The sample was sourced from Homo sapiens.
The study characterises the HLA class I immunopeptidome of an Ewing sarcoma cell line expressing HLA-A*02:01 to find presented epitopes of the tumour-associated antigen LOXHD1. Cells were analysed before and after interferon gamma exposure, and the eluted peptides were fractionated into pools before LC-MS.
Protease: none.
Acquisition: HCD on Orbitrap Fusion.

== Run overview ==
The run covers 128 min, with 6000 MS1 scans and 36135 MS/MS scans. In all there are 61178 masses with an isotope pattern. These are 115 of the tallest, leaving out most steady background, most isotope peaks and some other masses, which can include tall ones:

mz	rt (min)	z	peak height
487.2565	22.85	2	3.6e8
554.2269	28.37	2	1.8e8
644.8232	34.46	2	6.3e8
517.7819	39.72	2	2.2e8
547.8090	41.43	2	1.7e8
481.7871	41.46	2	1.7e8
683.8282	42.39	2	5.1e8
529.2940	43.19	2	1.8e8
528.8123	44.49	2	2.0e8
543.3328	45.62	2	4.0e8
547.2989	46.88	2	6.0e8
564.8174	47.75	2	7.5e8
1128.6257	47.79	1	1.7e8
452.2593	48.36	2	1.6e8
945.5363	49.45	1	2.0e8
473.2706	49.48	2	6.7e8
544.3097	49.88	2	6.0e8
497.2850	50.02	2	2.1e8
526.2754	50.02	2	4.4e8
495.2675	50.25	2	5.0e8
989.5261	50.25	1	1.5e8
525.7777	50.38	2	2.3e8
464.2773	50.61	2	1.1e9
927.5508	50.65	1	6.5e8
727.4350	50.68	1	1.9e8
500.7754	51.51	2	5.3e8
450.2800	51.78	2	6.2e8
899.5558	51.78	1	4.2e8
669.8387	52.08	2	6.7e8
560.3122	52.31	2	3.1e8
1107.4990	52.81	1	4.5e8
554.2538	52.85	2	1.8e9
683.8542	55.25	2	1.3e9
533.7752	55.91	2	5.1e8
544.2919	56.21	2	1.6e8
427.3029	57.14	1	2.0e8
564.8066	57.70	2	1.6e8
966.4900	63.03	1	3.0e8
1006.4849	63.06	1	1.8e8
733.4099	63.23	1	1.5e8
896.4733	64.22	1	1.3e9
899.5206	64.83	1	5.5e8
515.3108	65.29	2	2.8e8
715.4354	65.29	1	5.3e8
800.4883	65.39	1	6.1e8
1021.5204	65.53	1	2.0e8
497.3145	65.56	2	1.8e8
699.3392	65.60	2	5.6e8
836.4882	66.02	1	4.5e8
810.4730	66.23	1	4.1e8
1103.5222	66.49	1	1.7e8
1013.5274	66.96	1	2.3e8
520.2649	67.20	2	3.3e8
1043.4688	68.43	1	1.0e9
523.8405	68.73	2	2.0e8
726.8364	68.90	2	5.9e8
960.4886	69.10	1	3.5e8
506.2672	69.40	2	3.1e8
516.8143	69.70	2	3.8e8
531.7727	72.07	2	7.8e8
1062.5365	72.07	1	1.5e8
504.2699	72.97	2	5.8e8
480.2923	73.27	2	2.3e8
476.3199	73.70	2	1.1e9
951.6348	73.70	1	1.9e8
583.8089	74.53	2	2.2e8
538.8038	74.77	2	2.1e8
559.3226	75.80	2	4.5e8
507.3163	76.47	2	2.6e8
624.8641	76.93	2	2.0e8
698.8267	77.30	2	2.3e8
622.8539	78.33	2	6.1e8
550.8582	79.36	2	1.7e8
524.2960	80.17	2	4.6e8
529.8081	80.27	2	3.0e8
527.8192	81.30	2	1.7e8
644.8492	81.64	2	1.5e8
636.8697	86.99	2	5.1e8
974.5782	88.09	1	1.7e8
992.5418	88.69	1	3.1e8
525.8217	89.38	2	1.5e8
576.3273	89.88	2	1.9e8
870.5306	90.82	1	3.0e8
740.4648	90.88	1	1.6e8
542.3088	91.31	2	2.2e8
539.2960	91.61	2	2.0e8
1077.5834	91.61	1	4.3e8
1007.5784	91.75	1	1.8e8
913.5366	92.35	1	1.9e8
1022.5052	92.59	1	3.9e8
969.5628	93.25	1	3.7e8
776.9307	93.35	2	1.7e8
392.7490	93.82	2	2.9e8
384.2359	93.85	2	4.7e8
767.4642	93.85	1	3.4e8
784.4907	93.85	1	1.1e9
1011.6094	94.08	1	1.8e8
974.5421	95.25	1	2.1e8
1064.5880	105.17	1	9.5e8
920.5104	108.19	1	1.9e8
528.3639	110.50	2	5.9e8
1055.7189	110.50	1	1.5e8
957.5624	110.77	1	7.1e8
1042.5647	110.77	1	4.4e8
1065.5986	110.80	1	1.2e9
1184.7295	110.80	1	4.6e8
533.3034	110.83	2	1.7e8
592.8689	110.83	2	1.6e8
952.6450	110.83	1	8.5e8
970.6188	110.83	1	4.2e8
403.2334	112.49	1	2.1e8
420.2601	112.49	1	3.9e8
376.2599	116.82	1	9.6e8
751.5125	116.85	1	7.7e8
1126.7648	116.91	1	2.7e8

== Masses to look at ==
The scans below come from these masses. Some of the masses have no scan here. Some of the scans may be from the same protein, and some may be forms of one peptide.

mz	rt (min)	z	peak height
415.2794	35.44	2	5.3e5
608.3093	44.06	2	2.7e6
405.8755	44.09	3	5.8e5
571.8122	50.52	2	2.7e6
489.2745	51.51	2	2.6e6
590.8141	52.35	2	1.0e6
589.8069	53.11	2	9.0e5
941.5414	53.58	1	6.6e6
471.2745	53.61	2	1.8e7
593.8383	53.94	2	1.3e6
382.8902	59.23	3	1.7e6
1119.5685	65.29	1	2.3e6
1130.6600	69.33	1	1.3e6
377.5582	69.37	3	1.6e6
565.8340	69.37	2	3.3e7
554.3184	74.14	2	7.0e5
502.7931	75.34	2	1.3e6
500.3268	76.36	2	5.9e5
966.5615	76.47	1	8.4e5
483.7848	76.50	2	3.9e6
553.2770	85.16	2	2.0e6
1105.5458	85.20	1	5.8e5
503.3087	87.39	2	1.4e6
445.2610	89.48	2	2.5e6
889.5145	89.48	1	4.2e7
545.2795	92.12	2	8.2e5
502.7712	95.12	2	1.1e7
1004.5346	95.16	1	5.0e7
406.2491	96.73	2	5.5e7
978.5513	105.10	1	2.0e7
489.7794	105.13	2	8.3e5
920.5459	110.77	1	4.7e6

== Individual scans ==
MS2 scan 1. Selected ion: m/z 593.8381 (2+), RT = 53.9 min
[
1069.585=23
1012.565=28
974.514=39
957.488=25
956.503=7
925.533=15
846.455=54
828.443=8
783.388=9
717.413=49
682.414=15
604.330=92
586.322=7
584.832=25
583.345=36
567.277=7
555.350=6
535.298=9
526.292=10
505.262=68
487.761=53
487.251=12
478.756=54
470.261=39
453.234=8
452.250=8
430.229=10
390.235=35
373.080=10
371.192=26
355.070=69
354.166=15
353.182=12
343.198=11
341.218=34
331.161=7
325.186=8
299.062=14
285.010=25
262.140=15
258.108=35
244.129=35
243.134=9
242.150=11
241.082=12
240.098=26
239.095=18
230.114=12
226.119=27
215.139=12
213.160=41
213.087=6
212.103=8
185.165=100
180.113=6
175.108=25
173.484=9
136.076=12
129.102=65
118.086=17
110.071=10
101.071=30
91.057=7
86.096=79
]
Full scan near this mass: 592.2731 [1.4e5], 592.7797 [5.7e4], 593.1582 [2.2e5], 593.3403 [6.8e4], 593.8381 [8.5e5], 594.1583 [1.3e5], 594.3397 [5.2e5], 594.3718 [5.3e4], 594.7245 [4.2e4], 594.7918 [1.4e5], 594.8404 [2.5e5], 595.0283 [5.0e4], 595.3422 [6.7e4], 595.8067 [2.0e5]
Annotation:
118.086 → y1
175.108 → y2
262.140 → y3
390.235 → y4
505.262 → y5
604.330 → y6
717.413 → y7
846.455 → y8
974.514 → y9
487.761 → y9++
213.160 → b2
341.218 → b3
470.261 → b4
583.345 → b5
682.414 → b6
925.533 → b8
1012.565 → b9
1069.585 → b10
535.298 → b10++
244.129 → y3-H2O
487.251 → y5-H2O
586.322 → y6-H2O
828.443 → y8-H2O
956.503 → y9-H2O
957.488 → y9-NH3
478.756 → y9-H2O++
452.250 → b4-H2O
453.234 → b4-NH3
526.292 → b10-H2O++
185.165 → a2
555.350 → a5
584.832 → p-H2O++
215.139 → EI-CO internal
230.114 → QE-CO internal
240.098 → QE-H2O internal
242.150 → IQ internal
243.134 → EI internal
258.108 → QE internal
331.161 → DKS internal
343.198 → VDK internal
353.182 → IQE-H2O internal
371.192 → IQE internal
430.229 → VDKS internal
86.096 → Imm-L/I
101.071 → Imm-Q
Interpretation: VIQEIVDKSGV
Match confidence: near certain, 99%
Other candidates: none close
Source protein: RNA-binding protein FXR1 (FXR1, P51114) (or a close relative)

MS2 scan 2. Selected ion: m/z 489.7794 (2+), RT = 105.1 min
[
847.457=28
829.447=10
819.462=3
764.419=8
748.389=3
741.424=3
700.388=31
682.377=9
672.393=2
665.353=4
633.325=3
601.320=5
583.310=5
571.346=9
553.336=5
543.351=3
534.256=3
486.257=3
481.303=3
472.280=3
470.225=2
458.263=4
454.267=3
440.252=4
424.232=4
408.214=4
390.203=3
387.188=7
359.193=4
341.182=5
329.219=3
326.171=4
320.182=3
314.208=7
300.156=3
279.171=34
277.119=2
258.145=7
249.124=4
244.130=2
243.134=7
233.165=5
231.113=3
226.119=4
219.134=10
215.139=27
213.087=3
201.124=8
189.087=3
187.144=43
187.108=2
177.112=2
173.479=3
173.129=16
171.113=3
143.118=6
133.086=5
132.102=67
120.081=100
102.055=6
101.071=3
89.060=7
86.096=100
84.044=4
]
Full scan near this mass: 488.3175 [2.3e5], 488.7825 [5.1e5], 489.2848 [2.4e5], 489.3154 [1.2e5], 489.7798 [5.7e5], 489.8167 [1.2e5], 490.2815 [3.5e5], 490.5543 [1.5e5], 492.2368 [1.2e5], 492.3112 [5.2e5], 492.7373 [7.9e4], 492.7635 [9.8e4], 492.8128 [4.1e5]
Annotation:
132.102 → y1
279.171 → y2
408.214 → y3
665.353 → y6
764.419 → y7
215.139 → b2
314.208 → b3
458.263 → b5
571.346 → b6
700.388 → b7
847.457 → b8
390.203 → y3-H2O
440.252 → b5-H2O
553.336 → b6-H2O
682.377 → b7-H2O
829.447 → b8-H2O
187.144 → a2
543.351 → a6
672.393 → a7
819.462 → a8
143.118 → GL-CO internal
171.113 → GL internal
187.108 → VS internal
226.119 → VSG-H2O internal
243.134 → LE internal
244.130 → VSG internal
249.124 → EF-CO internal
258.145 → SGL internal
277.119 → EF internal
300.156 → GLE internal
387.188 → SGLE internal
84.044 → Imm-E-H2O
86.096 → Imm-L/I
102.055 → Imm-E
120.081 → Imm-F
Interpretation: TLVSGLEFI
Match confidence: near certain, 99%
Other candidates: none close
Source protein: Pleckstrin homology domain-containing family M member 2 (PLEKHM2, Q8IWE5)

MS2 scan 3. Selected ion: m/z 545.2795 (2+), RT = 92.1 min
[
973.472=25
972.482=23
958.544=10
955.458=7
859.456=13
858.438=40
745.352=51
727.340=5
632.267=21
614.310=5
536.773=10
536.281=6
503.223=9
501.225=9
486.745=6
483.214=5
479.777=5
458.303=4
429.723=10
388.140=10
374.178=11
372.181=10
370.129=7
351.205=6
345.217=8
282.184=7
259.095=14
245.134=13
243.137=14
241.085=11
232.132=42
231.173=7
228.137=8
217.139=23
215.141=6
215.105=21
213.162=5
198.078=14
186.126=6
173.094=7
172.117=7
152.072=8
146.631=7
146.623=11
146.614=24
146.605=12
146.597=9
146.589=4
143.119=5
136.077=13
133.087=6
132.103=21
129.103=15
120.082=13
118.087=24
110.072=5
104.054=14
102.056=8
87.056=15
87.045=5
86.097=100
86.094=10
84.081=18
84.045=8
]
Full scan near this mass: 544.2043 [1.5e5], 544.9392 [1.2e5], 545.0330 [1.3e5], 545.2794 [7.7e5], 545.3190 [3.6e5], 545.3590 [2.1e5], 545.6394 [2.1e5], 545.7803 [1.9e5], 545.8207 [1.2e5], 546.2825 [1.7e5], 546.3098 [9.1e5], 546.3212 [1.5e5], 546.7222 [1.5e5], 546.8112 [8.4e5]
Annotation:
118.087 → y1
232.132 → y2
345.217 → y3
458.303 → y4
245.134 → b2
374.178 → b3
503.223 → b4
632.267 → b5
745.352 → b6
858.438 → b7
972.482 → b8
215.105 → y2-NH3
727.340 → b6-H2O
955.458 → b8-NH3
217.139 → a2
536.281 → p-H2O++
536.773 → p-NH3++
215.141 → LE-CO internal
228.137 → LN internal
241.085 → EE-H2O internal
243.137 → LE internal
259.095 → EE internal
370.129 → EEE-H2O internal
372.181 → LEE internal
388.140 → EEE internal
501.225 → LEEE internal
84.045 → Imm-E-H2O
86.097 → Imm-L/I
87.056 → Imm-N
102.056 → Imm-E
104.054 → Imm-M
Interpretation: MLEEELLNV
Match confidence: near certain, 99%
Other candidates: none close
Source protein: Synaptonemal complex protein 2 (SYCP2, Q9BX26)

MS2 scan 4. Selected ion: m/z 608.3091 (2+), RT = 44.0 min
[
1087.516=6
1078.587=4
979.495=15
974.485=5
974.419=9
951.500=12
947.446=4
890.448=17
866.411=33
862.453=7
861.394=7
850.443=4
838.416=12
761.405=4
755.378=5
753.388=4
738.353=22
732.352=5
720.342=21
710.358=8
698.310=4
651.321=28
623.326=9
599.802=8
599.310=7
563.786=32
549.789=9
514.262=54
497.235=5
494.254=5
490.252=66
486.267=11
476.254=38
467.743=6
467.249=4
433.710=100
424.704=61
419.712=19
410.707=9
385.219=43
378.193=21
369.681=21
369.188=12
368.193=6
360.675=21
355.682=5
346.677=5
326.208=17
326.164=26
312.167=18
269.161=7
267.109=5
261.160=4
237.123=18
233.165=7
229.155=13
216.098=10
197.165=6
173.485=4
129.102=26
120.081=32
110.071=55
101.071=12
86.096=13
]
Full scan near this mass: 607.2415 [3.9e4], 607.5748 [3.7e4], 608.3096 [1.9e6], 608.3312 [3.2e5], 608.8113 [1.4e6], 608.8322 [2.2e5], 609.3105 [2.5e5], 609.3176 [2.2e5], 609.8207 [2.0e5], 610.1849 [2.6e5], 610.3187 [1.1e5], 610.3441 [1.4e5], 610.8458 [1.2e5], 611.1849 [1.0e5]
Annotation:
237.123 → y2
385.219 → b3
514.262 → b4
651.321 → b5
326.164 → b5++
738.353 → b6
369.681 → b6++
866.411 → b7
433.710 → b7++
979.495 → b8
490.252 → b8++
563.786 → b9++
368.193 → b3-NH3
497.235 → b4-NH3
720.342 → b6-H2O
360.675 → b6-H2O++
424.704 → b7-H2O++
486.267 → a4
623.326 → a5
710.358 → a6
838.416 → a7
951.500 → a8
599.310 → p-H2O++
599.802 → p-NH3++
216.098 → SQ internal
233.165 → IF-CO internal
261.160 → IF internal
267.109 → EH internal
476.254 → SQIF internal
86.096 → Imm-L/I
101.071 → Imm-Q
110.071 → Imm-H
120.081 → Imm-F
Interpretation: RLDEHSQIFA
Match confidence: near certain, 99%
Other candidates: none close
Source protein: TIR domain-containing adapter molecule 1 (TICAM1, Q8IUC6)

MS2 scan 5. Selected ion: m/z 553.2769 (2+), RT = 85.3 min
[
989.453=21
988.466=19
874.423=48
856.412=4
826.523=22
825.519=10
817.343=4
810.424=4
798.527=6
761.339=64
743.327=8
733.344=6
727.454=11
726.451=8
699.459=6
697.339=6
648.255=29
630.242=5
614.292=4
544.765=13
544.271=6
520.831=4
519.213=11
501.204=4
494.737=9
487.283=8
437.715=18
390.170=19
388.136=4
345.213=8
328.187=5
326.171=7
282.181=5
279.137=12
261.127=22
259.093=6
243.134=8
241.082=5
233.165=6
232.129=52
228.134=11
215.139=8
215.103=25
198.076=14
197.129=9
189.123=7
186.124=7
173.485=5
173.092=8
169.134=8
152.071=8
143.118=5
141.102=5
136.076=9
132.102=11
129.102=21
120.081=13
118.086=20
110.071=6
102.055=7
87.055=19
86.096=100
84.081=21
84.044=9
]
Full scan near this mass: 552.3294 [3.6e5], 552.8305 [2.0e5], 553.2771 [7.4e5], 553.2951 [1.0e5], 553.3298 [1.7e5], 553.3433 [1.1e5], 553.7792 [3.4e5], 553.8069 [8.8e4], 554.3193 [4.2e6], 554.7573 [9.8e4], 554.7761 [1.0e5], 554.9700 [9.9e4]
Compared with scan 3, the neutral mass is about 15.99 Da heavier. Recurring here: that scan's y1, y2 and y3. Moved by the same mass: that scan's b2 to 261.127, b3 to 390.170, b4 to 519.213, b5 to 648.255, b6 to 761.339.
Annotation:
118.086 → y1
232.129 → y2
345.213 → y3
261.127 → b2
390.170 → b3
519.213 → b4
648.255 → b5
761.339 → b6
874.423 → b7
988.466 → b8
215.103 → y2-NH3
328.187 → y3-NH3
197.129 → b2-CH4SO
326.171 → b3-CH4SO
501.204 → b4-H2O
630.242 → b5-H2O
697.339 → b6-CH4SO
743.327 → b6-H2O
810.424 → b7-CH4SO
856.412 → b7-H2O
733.344 → a6
544.271 → p-H2O++
544.765 → p-NH3++
215.139 → LE-CO internal
228.134 → LN internal
241.082 → EE-H2O internal
243.134 → LE internal
259.093 → EE internal
388.136 → EEE internal
84.044 → Imm-E-H2O
86.096 → Imm-L/I
87.055 → Imm-N
102.055 → Imm-E
Interpretation: M[Oxidation]LEEELLNV
Match confidence: near certain, 99%
Other candidates: none close
Source protein: Synaptonemal complex protein 2 (SYCP2, Q9BX26)

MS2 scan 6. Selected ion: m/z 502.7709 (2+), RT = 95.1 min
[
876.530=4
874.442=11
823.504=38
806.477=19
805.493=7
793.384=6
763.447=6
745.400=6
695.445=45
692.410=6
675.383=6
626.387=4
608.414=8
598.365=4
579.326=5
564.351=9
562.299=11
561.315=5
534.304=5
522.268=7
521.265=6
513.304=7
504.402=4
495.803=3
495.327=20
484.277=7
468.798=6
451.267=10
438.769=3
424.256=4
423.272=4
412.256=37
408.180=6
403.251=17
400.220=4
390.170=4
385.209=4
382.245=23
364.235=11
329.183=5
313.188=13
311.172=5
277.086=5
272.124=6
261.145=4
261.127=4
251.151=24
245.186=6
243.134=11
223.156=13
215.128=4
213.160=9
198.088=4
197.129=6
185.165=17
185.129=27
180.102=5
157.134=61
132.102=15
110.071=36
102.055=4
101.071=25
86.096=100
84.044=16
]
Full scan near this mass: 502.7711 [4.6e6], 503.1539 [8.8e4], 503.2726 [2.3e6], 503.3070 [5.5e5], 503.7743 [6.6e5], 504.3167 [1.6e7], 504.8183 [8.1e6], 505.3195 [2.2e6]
Annotation:
132.102 → y1
261.145 → y2
408.180 → y3
521.265 → y4
213.160 → b2
385.209 → b4
484.277 → b5
243.134 → y2-H2O
390.170 → y3-H2O
185.165 → a2
272.124 → DGV internal
84.044 → Imm-E-H2O
86.096 → Imm-L/I
102.055 → Imm-E
Interpretation: VLDGVLM[Oxidation]EL
Match confidence: very likely, 95%
Other candidates: none close
Source protein: Malate dehydrogenase, cytoplasmic (MDH1, P40925)

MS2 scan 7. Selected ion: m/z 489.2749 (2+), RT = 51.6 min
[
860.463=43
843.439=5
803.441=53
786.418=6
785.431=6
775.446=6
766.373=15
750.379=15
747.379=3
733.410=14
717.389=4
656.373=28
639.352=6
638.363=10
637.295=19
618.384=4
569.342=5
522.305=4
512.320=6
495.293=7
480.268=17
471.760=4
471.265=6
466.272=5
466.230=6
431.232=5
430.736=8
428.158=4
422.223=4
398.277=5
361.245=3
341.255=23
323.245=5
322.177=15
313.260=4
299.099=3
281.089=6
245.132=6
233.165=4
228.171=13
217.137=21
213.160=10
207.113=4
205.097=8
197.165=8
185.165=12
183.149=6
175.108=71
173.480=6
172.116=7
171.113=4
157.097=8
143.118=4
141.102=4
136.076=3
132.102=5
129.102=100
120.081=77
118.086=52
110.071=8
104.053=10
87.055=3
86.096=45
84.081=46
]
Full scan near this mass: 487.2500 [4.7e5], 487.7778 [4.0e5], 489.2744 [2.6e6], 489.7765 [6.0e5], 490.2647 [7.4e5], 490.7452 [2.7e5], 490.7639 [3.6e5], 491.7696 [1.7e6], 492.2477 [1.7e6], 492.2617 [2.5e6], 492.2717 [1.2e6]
Annotation:
118.086 → y1
175.108 → y2
322.177 → y3
466.230 → y5
637.295 → y7
750.379 → y8
228.171 → b2
341.255 → b3
398.277 → b4
512.320 → b5
569.342 → b6
656.373 → b7
803.441 → b8
860.463 → b9
430.736 → b9++
157.097 → y2-H2O
323.245 → b3-H2O
495.293 → b5-NH3
638.363 → b7-H2O
639.352 → b7-NH3
785.431 → b8-H2O
786.418 → b8-NH3
843.439 → b9-NH3
422.223 → b9-NH3++
313.260 → a3
775.446 → a8
480.268 → p-H2O++
143.118 → IG-CO internal
171.113 → IG internal
185.165 → VI-CO internal
205.097 → FG internal
213.160 → VI internal
84.081 → Imm-K-NH3
86.096 → Imm-L/I
87.055 → Imm-N
120.081 → Imm-F
Interpretation: KVIGNGSFGV
Match confidence: near certain, 99%
Other candidates: none close
Source protein: Glycogen synthase kinase-3 beta (GSK3B, P49841) (or a close relative)

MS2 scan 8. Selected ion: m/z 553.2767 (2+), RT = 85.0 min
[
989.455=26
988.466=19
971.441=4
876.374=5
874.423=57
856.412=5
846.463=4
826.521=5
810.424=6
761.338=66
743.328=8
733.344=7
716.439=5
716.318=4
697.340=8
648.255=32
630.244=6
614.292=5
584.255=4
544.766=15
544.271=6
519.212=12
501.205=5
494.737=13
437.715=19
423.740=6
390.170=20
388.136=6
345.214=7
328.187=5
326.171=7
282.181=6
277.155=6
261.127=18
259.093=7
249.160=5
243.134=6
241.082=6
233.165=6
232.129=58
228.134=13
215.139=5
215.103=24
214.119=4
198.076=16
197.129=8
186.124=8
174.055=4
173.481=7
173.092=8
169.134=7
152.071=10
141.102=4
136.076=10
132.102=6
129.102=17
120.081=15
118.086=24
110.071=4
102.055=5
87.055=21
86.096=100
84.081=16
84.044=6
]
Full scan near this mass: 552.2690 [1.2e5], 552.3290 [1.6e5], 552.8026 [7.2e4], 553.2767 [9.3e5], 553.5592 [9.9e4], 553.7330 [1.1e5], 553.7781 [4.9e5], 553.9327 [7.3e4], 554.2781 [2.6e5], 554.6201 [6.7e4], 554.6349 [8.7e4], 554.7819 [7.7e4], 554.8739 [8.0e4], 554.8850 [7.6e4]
The same precursor as scan 5 and at about the same time. The peaks in common include that scan's b4, b5, b6, b7, b8, y1, y2 and y3.
Annotation:
118.086 → y1
232.129 → y2
345.214 → y3
261.127 → b2
390.170 → b3
519.212 → b4
648.255 → b5
761.338 → b6
874.423 → b7
988.466 → b8
214.119 → y2-H2O
215.103 → y2-NH3
328.187 → y3-NH3
197.129 → b2-CH4SO
326.171 → b3-CH4SO
501.205 → b4-H2O
584.255 → b5-CH4SO
630.244 → b5-H2O
697.340 → b6-CH4SO
743.328 → b6-H2O
810.424 → b7-CH4SO
856.412 → b7-H2O
971.441 → b8-NH3
733.344 → a6
544.271 → p-H2O++
544.766 → p-NH3++
215.139 → LE-CO internal
228.134 → LN internal
241.082 → EE-H2O internal
243.134 → LE internal
259.093 → EE internal
388.136 → EEE internal
84.044 → Imm-E-H2O
86.096 → Imm-L/I
87.055 → Imm-N
102.055 → Imm-E
Interpretation: M[Oxidation]LEEELLNV
Match confidence: near certain, 99%
Other candidates: none close
Source protein: Synaptonemal complex protein 2 (SYCP2, Q9BX26)

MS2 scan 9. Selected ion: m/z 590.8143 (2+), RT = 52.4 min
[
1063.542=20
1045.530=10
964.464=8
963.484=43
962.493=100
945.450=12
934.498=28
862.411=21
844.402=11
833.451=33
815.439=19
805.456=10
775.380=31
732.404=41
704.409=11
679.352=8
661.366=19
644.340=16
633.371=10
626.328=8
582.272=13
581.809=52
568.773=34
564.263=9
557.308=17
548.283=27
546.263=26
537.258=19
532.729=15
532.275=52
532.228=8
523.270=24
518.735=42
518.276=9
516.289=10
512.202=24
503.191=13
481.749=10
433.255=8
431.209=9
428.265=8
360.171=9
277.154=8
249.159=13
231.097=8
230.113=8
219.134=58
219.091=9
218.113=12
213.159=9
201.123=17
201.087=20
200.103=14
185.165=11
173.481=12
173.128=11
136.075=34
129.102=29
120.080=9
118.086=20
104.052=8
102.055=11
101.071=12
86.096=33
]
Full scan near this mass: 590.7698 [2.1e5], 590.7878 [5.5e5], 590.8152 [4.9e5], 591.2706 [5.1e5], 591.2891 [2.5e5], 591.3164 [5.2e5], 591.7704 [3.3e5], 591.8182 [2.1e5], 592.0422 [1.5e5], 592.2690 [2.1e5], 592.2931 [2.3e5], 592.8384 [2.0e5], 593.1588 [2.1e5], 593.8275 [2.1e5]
Annotation:
118.086 → y1
219.134 → y2
277.154 → b2
433.255 → b3
548.283 → b4
661.366 → b5
732.404 → b6
833.451 → b7
962.493 → b8
481.749 → b8++
1063.542 → b9
532.275 → b9++
201.123 → y2-H2O
431.209 → y4-H2O
644.340 → b5-NH3
815.439 → b7-H2O
1045.530 → b9-H2O
523.270 → b9-H2O++
249.159 → a2
633.371 → a5
704.409 → a6
805.456 → a7
934.498 → a8
581.809 → p-H2O++
231.097 → TE internal
86.096 → Imm-L/I
102.055 → Imm-E
136.075 → Imm-Y
Interpretation: YIRDIATETV
Match confidence: near certain, 99%
Other candidates: none close
Source protein: Inositol polyphosphate 5-phosphatase OCRL (OCRL, Q01968)

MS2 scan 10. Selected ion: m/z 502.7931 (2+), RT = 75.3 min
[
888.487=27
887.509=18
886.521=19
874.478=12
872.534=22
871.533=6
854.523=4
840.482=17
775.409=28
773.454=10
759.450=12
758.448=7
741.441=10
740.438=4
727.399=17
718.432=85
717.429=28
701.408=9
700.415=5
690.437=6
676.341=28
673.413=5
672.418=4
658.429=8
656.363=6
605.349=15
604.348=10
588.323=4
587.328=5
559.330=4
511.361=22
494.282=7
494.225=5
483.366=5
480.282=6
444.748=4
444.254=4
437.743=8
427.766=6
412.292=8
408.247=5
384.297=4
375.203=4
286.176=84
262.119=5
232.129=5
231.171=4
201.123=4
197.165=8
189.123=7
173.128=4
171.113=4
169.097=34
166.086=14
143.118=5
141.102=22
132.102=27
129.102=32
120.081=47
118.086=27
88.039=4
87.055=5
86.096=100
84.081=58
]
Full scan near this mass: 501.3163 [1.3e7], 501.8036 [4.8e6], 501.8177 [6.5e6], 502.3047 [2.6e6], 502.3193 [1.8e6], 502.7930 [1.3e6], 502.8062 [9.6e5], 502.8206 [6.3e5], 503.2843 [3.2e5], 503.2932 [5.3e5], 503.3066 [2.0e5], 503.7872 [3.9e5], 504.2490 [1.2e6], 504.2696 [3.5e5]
Annotation:
118.086 → y1
232.129 → y2
494.225 → y4
412.292 → b4
511.361 → b5
658.429 → b6
773.454 → b7
444.254 → b8++
384.297 → a4
483.366 → a5
494.282 → p-NH3++
84.081 → Imm-K-NH3
86.096 → Imm-L/I
87.055 → Imm-N
88.039 → Imm-D
120.081 → Imm-F
Interpretation: KLGLVFDNV
Match confidence: near certain, 98%
Other candidates: none close
Source protein: Adenylyl cyclase-associated protein 2 (CAP2, P40123)

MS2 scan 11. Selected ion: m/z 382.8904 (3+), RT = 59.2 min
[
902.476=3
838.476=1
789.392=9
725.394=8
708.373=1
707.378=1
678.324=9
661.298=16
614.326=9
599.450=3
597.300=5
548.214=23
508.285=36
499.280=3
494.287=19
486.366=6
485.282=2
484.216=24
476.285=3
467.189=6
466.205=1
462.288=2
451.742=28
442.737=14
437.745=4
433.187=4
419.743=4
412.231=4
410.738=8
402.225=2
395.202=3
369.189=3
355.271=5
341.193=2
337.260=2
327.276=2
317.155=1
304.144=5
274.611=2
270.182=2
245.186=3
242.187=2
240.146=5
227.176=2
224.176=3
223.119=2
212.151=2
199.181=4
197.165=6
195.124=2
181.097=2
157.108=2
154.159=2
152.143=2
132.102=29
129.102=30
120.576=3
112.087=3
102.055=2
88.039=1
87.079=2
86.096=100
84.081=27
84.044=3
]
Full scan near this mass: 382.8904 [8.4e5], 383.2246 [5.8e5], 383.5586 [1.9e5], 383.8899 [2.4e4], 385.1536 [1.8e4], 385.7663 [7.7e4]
Annotation:
132.102 → y1
245.186 → y2
486.366 → y4
599.450 → y5
304.144 → b2
433.187 → b3
548.214 → b4
274.611 → b4++
661.298 → b5
789.392 → b6
395.202 → b6++
902.476 → b7
451.742 → b7++
508.285 → b8++
227.176 → y2-H2O
240.146 → b2-CH4SO
369.189 → b3-CH4SO
484.216 → b4-CH4SO
597.300 → b5-CH4SO
725.394 → b6-CH4SO
838.476 → b7-CH4SO
442.737 → b7-H2O++
499.280 → b8-H2O++
242.187 → IK internal
355.271 → IKI internal
84.044 → Imm-E-H2O
84.081 → Imm-K-NH3
86.096 → Imm-L/I
88.039 → Imm-D
102.055 → Imm-E
112.087 → Imm-R-NH3
Interpretation: RM[Oxidation]EDIKILI
Match confidence: near certain, 99%
Other candidates: none close
Source protein: Hypoxia-inducible factor 1-alpha (HIF1A, Q16665)

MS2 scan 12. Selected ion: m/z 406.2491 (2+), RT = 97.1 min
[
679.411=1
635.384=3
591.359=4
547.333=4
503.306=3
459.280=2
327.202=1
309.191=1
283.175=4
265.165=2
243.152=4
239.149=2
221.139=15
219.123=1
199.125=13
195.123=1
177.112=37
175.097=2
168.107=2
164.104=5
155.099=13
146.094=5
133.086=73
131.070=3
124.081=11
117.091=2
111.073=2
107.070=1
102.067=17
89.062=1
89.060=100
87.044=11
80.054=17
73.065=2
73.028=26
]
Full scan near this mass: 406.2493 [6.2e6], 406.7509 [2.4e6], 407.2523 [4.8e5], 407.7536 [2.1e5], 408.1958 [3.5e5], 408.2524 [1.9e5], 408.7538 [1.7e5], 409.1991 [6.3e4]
Annotation: nothing assigned
Interpretation: unknown

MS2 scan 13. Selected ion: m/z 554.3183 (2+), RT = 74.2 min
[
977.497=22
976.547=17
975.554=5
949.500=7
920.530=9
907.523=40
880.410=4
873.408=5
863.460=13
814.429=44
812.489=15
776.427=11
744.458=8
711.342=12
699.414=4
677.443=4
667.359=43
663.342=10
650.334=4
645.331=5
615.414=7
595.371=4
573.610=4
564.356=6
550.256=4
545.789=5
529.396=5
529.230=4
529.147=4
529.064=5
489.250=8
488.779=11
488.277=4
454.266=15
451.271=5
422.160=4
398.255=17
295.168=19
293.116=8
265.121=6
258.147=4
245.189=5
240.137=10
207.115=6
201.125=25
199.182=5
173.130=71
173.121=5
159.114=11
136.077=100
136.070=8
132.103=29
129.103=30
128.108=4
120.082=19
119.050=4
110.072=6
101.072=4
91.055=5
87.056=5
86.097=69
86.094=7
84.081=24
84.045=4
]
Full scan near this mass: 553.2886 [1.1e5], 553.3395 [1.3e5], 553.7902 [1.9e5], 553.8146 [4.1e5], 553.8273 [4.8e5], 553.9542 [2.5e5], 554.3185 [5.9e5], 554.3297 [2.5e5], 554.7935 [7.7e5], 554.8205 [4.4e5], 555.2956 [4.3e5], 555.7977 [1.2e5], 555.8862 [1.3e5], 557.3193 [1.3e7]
Annotation:
132.103 → y1
245.189 → y2
615.414 → y5
744.458 → y6
907.523 → y7
454.266 → y7++
201.125 → b2
863.460 → b7
976.547 → b8
488.779 → b8++
173.130 → a2
240.137 → EK-H2O internal
258.147 → EK internal
265.121 → YE-CO internal
293.116 → YE internal
422.160 → YEE internal
550.256 → YEEK internal
84.045 → Imm-E-H2O
84.081 → Imm-K-NH3
86.097 → Imm-L/I
136.077 → Imm-Y
Interpretation: SIYEEKLLL
Match confidence: near certain, 98%
Other candidates: none close
Source protein: Cysteine-rich protein 2-binding protein (KAT14, Q9H8E8)

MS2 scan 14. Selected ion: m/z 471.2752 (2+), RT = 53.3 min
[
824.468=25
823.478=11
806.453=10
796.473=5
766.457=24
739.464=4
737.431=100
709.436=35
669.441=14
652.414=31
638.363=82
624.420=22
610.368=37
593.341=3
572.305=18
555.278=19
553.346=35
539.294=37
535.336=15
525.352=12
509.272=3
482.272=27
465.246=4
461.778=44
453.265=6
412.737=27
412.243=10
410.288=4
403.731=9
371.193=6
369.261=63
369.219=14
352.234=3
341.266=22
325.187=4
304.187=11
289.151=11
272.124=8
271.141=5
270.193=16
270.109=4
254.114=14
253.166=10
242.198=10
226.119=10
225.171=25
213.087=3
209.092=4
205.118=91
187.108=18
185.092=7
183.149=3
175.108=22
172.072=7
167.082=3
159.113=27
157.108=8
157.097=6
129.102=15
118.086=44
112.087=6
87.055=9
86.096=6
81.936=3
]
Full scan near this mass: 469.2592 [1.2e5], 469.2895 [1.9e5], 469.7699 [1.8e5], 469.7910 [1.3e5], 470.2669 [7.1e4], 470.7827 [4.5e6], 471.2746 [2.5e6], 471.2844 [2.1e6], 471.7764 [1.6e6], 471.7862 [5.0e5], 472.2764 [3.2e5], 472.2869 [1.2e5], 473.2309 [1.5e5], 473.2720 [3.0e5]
Annotation:
118.086 → y1
205.118 → y2
304.187 → y3
270.193 → b2
482.272 → b4
539.294 → b5
638.363 → b6
737.431 → b7
369.219 → b7++
824.468 → b8
412.737 → b8++
187.108 → y2-H2O
253.166 → b2-NH3
465.246 → b4-NH3
806.453 → b8-H2O
403.731 → b8-H2O++
242.198 → a2
610.368 → a6
709.436 → a7
796.473 → a8
129.102 → GV-CO internal
157.097 → GV internal
185.092 → PD-CO internal
213.087 → PD internal
270.109 → PDG internal
272.124 → DGV internal
371.193 → DGVV internal
555.278 → PDGVVS internal
86.096 → Imm-L/I
112.087 → Imm-R-NH3
Interpretation: RIPDGVVSV
Match confidence: near certain, 99%
Other candidates: none close
Source protein: Calsyntenin-1 (CLSTN1, O94985)
Likely co-fragmented peptide: RLVPSVNGV, charge 2, m/z 470.78; its peaks: y2 175.108, y3 289.151, b3 369.261, b5 553.346, y6 572.305, b6 652.414, b7 766.457, b8 823.478

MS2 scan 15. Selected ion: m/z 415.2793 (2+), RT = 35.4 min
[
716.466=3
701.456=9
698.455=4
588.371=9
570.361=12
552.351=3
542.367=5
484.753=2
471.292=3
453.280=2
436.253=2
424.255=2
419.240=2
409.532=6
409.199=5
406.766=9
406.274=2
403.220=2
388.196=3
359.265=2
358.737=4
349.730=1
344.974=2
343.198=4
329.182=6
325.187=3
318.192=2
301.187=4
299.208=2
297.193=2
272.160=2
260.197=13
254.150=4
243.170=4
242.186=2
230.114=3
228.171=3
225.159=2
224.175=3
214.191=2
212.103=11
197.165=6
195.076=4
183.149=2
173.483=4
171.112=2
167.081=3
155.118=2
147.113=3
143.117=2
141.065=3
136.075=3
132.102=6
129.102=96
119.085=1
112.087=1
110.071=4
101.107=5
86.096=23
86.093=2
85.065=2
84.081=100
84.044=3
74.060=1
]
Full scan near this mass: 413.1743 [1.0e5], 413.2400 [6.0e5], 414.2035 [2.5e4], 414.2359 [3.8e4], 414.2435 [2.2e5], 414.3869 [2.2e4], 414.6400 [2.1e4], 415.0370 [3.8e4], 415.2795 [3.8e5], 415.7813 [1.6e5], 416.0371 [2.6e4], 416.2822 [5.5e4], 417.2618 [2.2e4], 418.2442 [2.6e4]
Annotation:
132.102 → y1
260.197 → y2
359.265 → y3
588.371 → y6
701.456 → y7
242.186 → b2
299.208 → b3
471.292 → b5
570.361 → b6
698.455 → b7
349.730 → b7++
243.170 → y2-NH3
224.175 → b2-H2O
225.159 → b2-NH3
453.280 → b5-H2O
552.351 → b6-H2O
101.107 → a1
214.191 → a2
542.367 → a6
406.274 → p-H2O++
406.766 → p-NH3++
212.103 → GTA-H2O internal
230.114 → GTA internal
254.150 → LGT-H2O internal
272.160 → LGT internal
329.182 → GTAV internal
343.198 → LGTA internal
74.060 → Imm-T
84.081 → Imm-K-NH3
86.096 → Imm-L/I
Interpretation: KLGTAVKL
Match confidence: very likely, 90%
Other candidates: KVDKVKI, long shot, 10%
Source protein: Sex comb on midleg-like protein 1 (SCML1, Q9UN30)

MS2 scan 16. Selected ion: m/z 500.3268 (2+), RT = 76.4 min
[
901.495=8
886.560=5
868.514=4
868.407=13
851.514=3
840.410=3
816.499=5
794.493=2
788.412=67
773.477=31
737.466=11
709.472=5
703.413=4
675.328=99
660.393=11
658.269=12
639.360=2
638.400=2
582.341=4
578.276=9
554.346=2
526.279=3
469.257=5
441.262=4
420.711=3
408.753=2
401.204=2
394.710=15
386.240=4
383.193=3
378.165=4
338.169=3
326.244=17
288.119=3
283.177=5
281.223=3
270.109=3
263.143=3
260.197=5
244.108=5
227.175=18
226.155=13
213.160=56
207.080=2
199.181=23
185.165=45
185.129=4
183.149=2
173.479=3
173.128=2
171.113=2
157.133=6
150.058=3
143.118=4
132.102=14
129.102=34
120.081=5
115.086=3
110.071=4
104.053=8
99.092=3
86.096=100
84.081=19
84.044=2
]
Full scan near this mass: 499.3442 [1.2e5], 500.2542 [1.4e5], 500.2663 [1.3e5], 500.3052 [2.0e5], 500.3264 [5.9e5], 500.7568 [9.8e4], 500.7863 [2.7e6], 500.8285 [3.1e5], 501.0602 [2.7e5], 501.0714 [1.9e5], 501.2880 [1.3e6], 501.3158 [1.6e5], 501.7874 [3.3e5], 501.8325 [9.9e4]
Annotation:
132.102 → y1
260.197 → y2
660.393 → y6
773.477 → y7
886.560 → y8
227.175 → b2
199.181 → a2
270.109 → GET-H2O internal
288.119 → GET internal
401.204 → IGET internal
84.044 → Imm-E-H2O
84.081 → Imm-K-NH3
86.096 → Imm-L/I
Interpretation: ILIGETIKI
Match confidence: likely, 80%
Other candidates: LILSLEAKL, long shot, 15%
Source protein: Prostaglandin G/H synthase 1 (PTGS1, P23219) (or a close relative), if the peptide is right
Likely co-fragmented peptide: VLLPKGWGM, charge 2, m/z 500.79; its peaks: y1 150.058, y2 207.080, b2 213.160, b3 326.244, y5 578.276, y6 675.328, y7 788.412, b7 794.493, b8 851.514, y8 901.495

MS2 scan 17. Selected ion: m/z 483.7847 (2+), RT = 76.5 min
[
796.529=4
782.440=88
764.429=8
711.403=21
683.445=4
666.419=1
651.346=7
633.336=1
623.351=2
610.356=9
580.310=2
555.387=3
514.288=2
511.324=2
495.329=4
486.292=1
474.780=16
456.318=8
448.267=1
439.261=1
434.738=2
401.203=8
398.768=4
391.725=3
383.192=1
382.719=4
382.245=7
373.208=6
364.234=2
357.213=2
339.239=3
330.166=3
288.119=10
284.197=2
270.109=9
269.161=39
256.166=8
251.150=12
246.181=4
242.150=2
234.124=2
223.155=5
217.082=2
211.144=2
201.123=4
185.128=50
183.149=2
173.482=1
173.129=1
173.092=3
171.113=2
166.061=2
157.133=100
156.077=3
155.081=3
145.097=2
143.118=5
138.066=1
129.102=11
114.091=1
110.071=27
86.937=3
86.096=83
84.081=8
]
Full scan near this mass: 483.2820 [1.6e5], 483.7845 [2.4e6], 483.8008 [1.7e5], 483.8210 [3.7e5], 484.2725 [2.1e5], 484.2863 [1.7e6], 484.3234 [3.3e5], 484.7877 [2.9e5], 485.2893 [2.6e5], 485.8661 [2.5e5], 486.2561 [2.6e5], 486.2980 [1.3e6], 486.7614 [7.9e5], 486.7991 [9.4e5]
Annotation:
269.161 → y2
382.245 → y3
495.329 → y4
610.356 → y5
711.403 → y6
782.440 → y7
391.725 → y7++
448.267 → y8++
185.128 → b2
256.166 → b3
357.213 → b4
114.091 → y1-H2O
251.150 → y2-H2O
364.234 → y3-H2O
764.429 → y7-H2O
382.719 → y7-H2O++
439.261 → y8-H2O++
157.133 → a2
474.780 → p-H2O++
145.097 → AT-CO internal
155.081 → AT-H2O internal
173.092 → AT internal
217.082 → TD internal
270.109 → ATD-H2O internal
288.119 → ATD internal
330.166 → TDI internal
401.203 → IATD internal
86.096 → Imm-L/I
110.071 → Imm-H
Interpretation: AIATDIIHL
Match confidence: near certain, 99%
Other candidates: none close
Source protein: ATP-binding cassette sub-family F member 3 (ABCF3, Q9NUQ8)
Likely co-fragmented peptide: GLIQVPLKV, charge 2, m/z 483.82; its peaks: b2 171.113, y2 246.181, b3 284.197, y4 456.318, b5 511.324, y5 555.387, y6 683.445, y7 796.529

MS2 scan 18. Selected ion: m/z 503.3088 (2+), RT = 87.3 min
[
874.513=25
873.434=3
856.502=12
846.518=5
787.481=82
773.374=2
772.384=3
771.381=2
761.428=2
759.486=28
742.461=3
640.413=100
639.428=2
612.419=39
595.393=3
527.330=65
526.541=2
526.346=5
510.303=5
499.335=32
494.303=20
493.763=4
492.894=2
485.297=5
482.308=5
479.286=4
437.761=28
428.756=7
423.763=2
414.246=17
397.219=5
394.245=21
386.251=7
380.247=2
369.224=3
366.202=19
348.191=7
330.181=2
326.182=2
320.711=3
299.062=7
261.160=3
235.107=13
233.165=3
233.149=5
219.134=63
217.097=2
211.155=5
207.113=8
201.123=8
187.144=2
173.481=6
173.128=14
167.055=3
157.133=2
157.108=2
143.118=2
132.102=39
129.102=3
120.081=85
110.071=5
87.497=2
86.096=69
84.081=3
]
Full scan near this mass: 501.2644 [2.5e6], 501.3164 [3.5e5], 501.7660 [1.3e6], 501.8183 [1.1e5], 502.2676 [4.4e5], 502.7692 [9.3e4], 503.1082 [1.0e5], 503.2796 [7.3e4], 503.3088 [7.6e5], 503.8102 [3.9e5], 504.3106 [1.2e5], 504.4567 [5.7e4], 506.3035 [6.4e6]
Annotation:
132.102 → y1
219.134 → y2
366.202 → y3
479.286 → y4
414.246 → b4
527.330 → b5
640.413 → b6
320.711 → b6++
787.481 → b7
394.245 → b7++
874.513 → b8
437.761 → b8++
201.123 → y2-H2O
348.191 → y3-H2O
326.182 → b3-NH3
397.219 → b4-NH3
510.303 → b5-NH3
856.502 → b8-H2O
428.756 → b8-H2O++
386.251 → a4
499.335 → a5
612.419 → a6
759.486 → a7
846.518 → a8
494.303 → p-H2O++
207.113 → FS-CO internal
217.097 → FS-H2O internal
233.165 → IF-CO internal
235.107 → FS internal
261.160 → IF internal
86.096 → Imm-L/I
120.081 → Imm-F
Interpretation: RVSAIIFSL
Match confidence: near certain, 99%
Other candidates: none close
Source protein: WD repeat and FYVE domain-containing protein 1 (WDFY1, Q8IWB7)

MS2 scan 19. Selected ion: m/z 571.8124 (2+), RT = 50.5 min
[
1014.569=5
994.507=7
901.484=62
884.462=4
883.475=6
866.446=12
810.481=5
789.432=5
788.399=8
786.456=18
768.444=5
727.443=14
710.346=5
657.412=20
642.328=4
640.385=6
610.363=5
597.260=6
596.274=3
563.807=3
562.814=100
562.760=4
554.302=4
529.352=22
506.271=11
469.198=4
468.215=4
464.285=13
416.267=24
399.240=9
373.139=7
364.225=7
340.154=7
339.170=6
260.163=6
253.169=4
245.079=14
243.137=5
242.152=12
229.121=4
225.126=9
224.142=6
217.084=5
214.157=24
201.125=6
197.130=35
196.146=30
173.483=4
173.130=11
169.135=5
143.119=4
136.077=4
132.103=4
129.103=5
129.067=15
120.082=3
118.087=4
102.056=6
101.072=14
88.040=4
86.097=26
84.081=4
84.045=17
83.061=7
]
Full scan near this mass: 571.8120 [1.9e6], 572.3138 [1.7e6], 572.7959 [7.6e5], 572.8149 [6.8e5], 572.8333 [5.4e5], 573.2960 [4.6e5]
Annotation:
132.103 → y1
260.163 → y2
416.267 → y3
529.352 → y4
657.412 → y5
786.456 → y6
901.484 → y7
1014.569 → y8
242.152 → b2
883.475 → b7
506.271 → b8++
243.137 → y2-NH3
399.240 → y3-NH3
640.385 → y5-NH3
768.444 → y6-H2O
884.462 → y7-NH3
224.142 → b2-H2O
225.126 → b2-NH3
339.170 → b3-H2O
340.154 → b3-NH3
468.215 → b4-H2O
469.198 → b4-NH3
596.274 → b5-H2O
597.260 → b5-NH3
710.346 → b6-NH3
866.446 → b7-NH3
994.507 → b8-NH3
101.072 → a1
214.157 → a2
562.814 → p-H2O++
201.125 → ID-CO internal
217.084 → DE-CO internal
229.121 → ID internal
245.079 → DE internal
373.139 → DEQ internal
84.045 → Imm-E-H2O
86.097 → Imm-L/I
88.040 → Imm-D
102.056 → Imm-E
Interpretation: QIDEQLRQI
Match confidence: near certain, 99%
Other candidates: none close
Source protein: RNA-binding protein FXR1 (FXR1, P51114) (or a close relative)

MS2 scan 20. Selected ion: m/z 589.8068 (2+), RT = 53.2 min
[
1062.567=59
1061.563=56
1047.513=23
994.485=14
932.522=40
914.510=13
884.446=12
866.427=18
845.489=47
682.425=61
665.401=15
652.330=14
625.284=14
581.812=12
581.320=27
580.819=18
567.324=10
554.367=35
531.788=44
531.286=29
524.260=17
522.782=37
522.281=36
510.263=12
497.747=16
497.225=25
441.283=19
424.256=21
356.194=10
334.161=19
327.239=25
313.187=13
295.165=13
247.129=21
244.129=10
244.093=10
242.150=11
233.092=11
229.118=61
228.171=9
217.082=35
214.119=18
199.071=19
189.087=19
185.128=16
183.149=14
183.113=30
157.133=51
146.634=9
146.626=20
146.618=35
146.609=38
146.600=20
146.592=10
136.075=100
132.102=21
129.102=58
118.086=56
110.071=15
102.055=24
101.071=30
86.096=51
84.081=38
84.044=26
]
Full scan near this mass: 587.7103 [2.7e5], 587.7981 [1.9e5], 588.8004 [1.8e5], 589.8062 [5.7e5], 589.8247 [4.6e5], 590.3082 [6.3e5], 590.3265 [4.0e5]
Annotation:
132.102 → y1
295.165 → y2
652.330 → y5
866.427 → y7
994.485 → y8
497.747 → y8++
185.128 → b2
313.187 → b3
884.446 → b8
1047.513 → b9
524.260 → b9++
157.133 → a2
84.044 → Imm-Q-NH3
84.081 → Imm-K-NH3
86.096 → Imm-L/I
101.071 → Imm-Q
136.075 → Imm-Y
Interpretation: ALQDVNDKYL
Match confidence: near certain, 99%
Other candidates: none close
Source protein: Protein MTSS 1 (MTSS1, O43312)
Likely co-fragmented peptide: KVVNLQYSEV, charge 2, m/z 589.82; its peaks: y1 118.086, b2 228.171, y2 247.129, b3 327.239, y3 334.161, b4 441.283, y4 497.225, b5 554.367, y5 625.284, b6 682.425, b7 845.489, b8 932.522, b9 1061.563

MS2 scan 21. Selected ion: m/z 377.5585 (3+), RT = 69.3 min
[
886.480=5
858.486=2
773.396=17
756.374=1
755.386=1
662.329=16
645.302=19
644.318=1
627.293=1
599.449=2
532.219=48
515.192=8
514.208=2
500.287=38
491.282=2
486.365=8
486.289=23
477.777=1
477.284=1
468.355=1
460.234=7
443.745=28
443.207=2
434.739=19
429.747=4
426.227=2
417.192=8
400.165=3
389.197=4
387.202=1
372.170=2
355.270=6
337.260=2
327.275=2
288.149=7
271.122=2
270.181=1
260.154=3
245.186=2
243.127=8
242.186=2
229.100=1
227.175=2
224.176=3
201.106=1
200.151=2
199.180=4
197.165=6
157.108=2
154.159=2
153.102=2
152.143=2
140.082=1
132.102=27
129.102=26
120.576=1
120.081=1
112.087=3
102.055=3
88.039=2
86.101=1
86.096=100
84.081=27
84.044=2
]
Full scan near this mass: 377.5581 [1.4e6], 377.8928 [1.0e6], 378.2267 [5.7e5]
Compared with scan 11, this peptide measures about 16.00 Da lighter. The peaks in common include that scan's y1, y2, y4 and y5. Moved by the same mass: scan 11's b2 to 288.149, b3 to 417.192, b4 to 532.219, b5 to 645.302, b6 to 773.396.
Annotation:
132.102 → y1
245.186 → y2
486.365 → y4
599.449 → y5
288.149 → b2
417.192 → b3
532.219 → b4
645.302 → b5
773.396 → b6
387.202 → b6++
886.480 → b7
443.745 → b7++
500.287 → b8++
227.175 → y2-H2O
468.355 → y4-H2O
271.122 → b2-NH3
400.165 → b3-NH3
514.208 → b4-H2O
515.192 → b4-NH3
627.293 → b5-H2O
755.386 → b6-H2O
756.374 → b6-NH3
434.739 → b7-H2O++
491.282 → b8-H2O++
260.154 → a2
389.197 → a3
858.486 → a7
242.186 → IK internal
355.270 → IKI internal
84.044 → Imm-E-H2O
84.081 → Imm-K-NH3
86.096 → Imm-L/I
88.039 → Imm-D
102.055 → Imm-E
112.087 → Imm-R-NH3
Interpretation: RMEDIKILI
Match confidence: near certain, 99%
Other candidates: none close
Source protein: Hypoxia-inducible factor 1-alpha (HIF1A, Q16665)

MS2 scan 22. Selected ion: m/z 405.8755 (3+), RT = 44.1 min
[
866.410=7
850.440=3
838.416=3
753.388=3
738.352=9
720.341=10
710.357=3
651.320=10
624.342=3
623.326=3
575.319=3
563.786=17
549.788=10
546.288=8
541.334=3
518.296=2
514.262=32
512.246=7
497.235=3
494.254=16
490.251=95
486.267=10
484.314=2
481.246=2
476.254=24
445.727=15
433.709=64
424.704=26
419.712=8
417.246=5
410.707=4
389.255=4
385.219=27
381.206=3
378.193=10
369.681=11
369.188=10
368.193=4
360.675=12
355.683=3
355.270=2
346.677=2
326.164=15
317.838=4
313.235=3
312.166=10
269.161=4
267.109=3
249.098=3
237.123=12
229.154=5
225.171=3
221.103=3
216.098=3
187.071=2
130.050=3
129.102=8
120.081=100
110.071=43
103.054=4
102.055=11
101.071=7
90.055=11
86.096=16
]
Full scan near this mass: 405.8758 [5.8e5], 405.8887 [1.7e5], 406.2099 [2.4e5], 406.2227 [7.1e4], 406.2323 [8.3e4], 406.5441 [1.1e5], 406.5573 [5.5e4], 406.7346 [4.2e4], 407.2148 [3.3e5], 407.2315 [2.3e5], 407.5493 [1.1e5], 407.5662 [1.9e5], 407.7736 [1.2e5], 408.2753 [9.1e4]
Same neutral mass as scan 4, at another charge and at about the same time. Recurring here: scan 4's b5++, b6, b6++, b7, b7++, b8++, b9++ and y2.
Annotation:
90.055 → y1
237.123 → y2
385.219 → b3
514.262 → b4
651.320 → b5
326.164 → b5++
738.352 → b6
369.681 → b6++
866.410 → b7
433.709 → b7++
490.251 → b8++
563.786 → b9++
368.193 → b3-NH3
497.235 → b4-NH3
720.341 → b6-H2O
360.675 → b6-H2O++
424.704 → b7-H2O++
481.246 → b8-H2O++
486.267 → a4
623.326 → a5
710.357 → a6
838.416 → a7
216.098 → SQ internal
249.098 → EH-H2O internal
267.109 → EH internal
476.254 → SQIF internal
86.096 → Imm-L/I
101.071 → Imm-Q
102.055 → Imm-E
110.071 → Imm-H
120.081 → Imm-F
Interpretation: RLDEHSQIFA
Match confidence: near certain, 99%
Other candidates: none close
Source protein: TIR domain-containing adapter molecule 1 (TICAM1, Q8IUC6)
Likely co-fragmented peptide: KLFEGENEHL, charge 3, m/z 405.87; its peaks: y2 269.161, b3 389.255, y4 512.246, b4 518.296, b5 575.319

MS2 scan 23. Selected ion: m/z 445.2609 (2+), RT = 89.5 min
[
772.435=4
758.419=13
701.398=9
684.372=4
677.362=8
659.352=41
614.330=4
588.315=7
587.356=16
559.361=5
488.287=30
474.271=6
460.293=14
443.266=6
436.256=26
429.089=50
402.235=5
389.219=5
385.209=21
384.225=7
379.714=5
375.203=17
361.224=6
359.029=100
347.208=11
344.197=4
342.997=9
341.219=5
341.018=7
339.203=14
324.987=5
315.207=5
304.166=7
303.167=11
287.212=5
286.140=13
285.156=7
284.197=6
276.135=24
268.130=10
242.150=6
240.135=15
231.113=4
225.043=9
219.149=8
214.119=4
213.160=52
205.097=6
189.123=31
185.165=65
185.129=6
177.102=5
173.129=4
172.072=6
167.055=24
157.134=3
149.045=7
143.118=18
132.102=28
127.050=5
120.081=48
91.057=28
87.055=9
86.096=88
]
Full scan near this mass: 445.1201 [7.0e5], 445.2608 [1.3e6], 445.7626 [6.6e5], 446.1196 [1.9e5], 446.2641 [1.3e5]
Annotation:
132.102 → y1
189.123 → y2
303.167 → y3
402.235 → y4
677.362 → y7
213.160 → b2
284.197 → b3
341.219 → b4
488.287 → b5
587.356 → b6
701.398 → b7
758.419 → b8
285.156 → y3-H2O
286.140 → y3-NH3
384.225 → y4-H2O
385.209 → y4-NH3
684.372 → b7-NH3
185.165 → a2
460.293 → a5
559.361 → a6
436.256 → p-H2O++
157.134 → LA-CO internal
172.072 → NG internal
177.102 → GF-CO internal
185.129 → LA internal
205.097 → GF internal
214.119 → VN internal
242.150 → LAG internal
276.135 → AGF internal
304.166 → GFV internal
375.203 → AGFV internal
389.219 → LAGF internal
86.096 → Imm-L/I
87.055 → Imm-N
120.081 → Imm-F
Interpretation: VLAGFVNGL
Match confidence: near certain, 99%
Other candidates: none close
Source protein: Zinc transporter 7 (SLC30A7, Q8NEW0)

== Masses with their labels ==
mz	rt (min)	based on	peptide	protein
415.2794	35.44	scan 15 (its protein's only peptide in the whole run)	KLGTAVKL	SCML1 (rests on one peptide)
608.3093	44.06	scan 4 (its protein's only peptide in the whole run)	RLDEHSQIFA	TICAM1 (rests on one peptide)
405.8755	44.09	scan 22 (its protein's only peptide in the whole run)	RLDEHSQIFA	TICAM1 (rests on one peptide)
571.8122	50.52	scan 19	QIDEQLRQI	FXR1 (or a close relative)
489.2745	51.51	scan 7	KVIGNGSFGV	GSK3B (or a close relative)
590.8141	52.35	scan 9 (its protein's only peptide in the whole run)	YIRDIATETV	OCRL (rests on one peptide)
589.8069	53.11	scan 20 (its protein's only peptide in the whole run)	ALQDVNDKYL	MTSS1 (rests on one peptide)
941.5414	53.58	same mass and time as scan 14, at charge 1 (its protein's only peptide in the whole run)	RIPDGVVSV	CLSTN1 (rests on one peptide)
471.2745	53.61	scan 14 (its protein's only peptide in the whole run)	RIPDGVVSV	CLSTN1 (rests on one peptide)
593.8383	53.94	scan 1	VIQEIVDKSGV	FXR1 (or a close relative)
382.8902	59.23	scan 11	RM[Oxidation]EDIKILI	HIF1A
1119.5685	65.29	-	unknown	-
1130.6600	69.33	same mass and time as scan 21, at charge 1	RMEDIKILI	HIF1A
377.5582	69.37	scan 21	RMEDIKILI	HIF1A
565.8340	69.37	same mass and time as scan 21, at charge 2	RMEDIKILI	HIF1A
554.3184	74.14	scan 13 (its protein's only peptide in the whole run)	SIYEEKLLL	KAT14 (rests on one peptide)
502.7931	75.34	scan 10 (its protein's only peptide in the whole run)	KLGLVFDNV	CAP2 (rests on one peptide)
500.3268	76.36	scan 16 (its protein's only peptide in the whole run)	ILIGETIKI (uncertain)	PTGS1 (or a close relative), if the peptide is right (rests on one peptide)
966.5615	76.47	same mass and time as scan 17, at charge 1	AIATDIIHL	ABCF3
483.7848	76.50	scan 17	AIATDIIHL	ABCF3
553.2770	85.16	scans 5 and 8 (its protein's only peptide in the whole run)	M[Oxidation]LEEELLNV	SYCP2 (rests on one peptide)
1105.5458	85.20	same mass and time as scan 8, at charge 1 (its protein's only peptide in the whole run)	M[Oxidation]LEEELLNV	SYCP2 (rests on one peptide)
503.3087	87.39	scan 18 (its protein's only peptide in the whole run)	RVSAIIFSL	WDFY1 (rests on one peptide)
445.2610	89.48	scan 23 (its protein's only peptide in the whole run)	VLAGFVNGL	SLC30A7 (rests on one peptide)
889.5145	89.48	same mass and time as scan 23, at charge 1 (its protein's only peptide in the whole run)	VLAGFVNGL	SLC30A7 (rests on one peptide)
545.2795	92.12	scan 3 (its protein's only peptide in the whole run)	MLEEELLNV	SYCP2 (rests on one peptide)
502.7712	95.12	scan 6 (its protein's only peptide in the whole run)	VLDGVLM[Oxidation]EL	MDH1 (rests on one peptide)
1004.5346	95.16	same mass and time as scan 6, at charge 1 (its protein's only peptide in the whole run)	VLDGVLM[Oxidation]EL	MDH1 (rests on one peptide)
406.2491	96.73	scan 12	unknown	-
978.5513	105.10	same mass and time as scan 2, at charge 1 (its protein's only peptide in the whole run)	TLVSGLEFI	PLEKHM2 (rests on one peptide)
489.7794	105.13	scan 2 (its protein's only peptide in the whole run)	TLVSGLEFI	PLEKHM2 (rests on one peptide)
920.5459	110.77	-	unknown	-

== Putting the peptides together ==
- Scans 1 and 19: 2 peptides of RNA-binding protein FXR1 (FXR1, P51114). These scans cover residues 303-313 and 370-378 of its 621 residues. Each could also come from a close relative.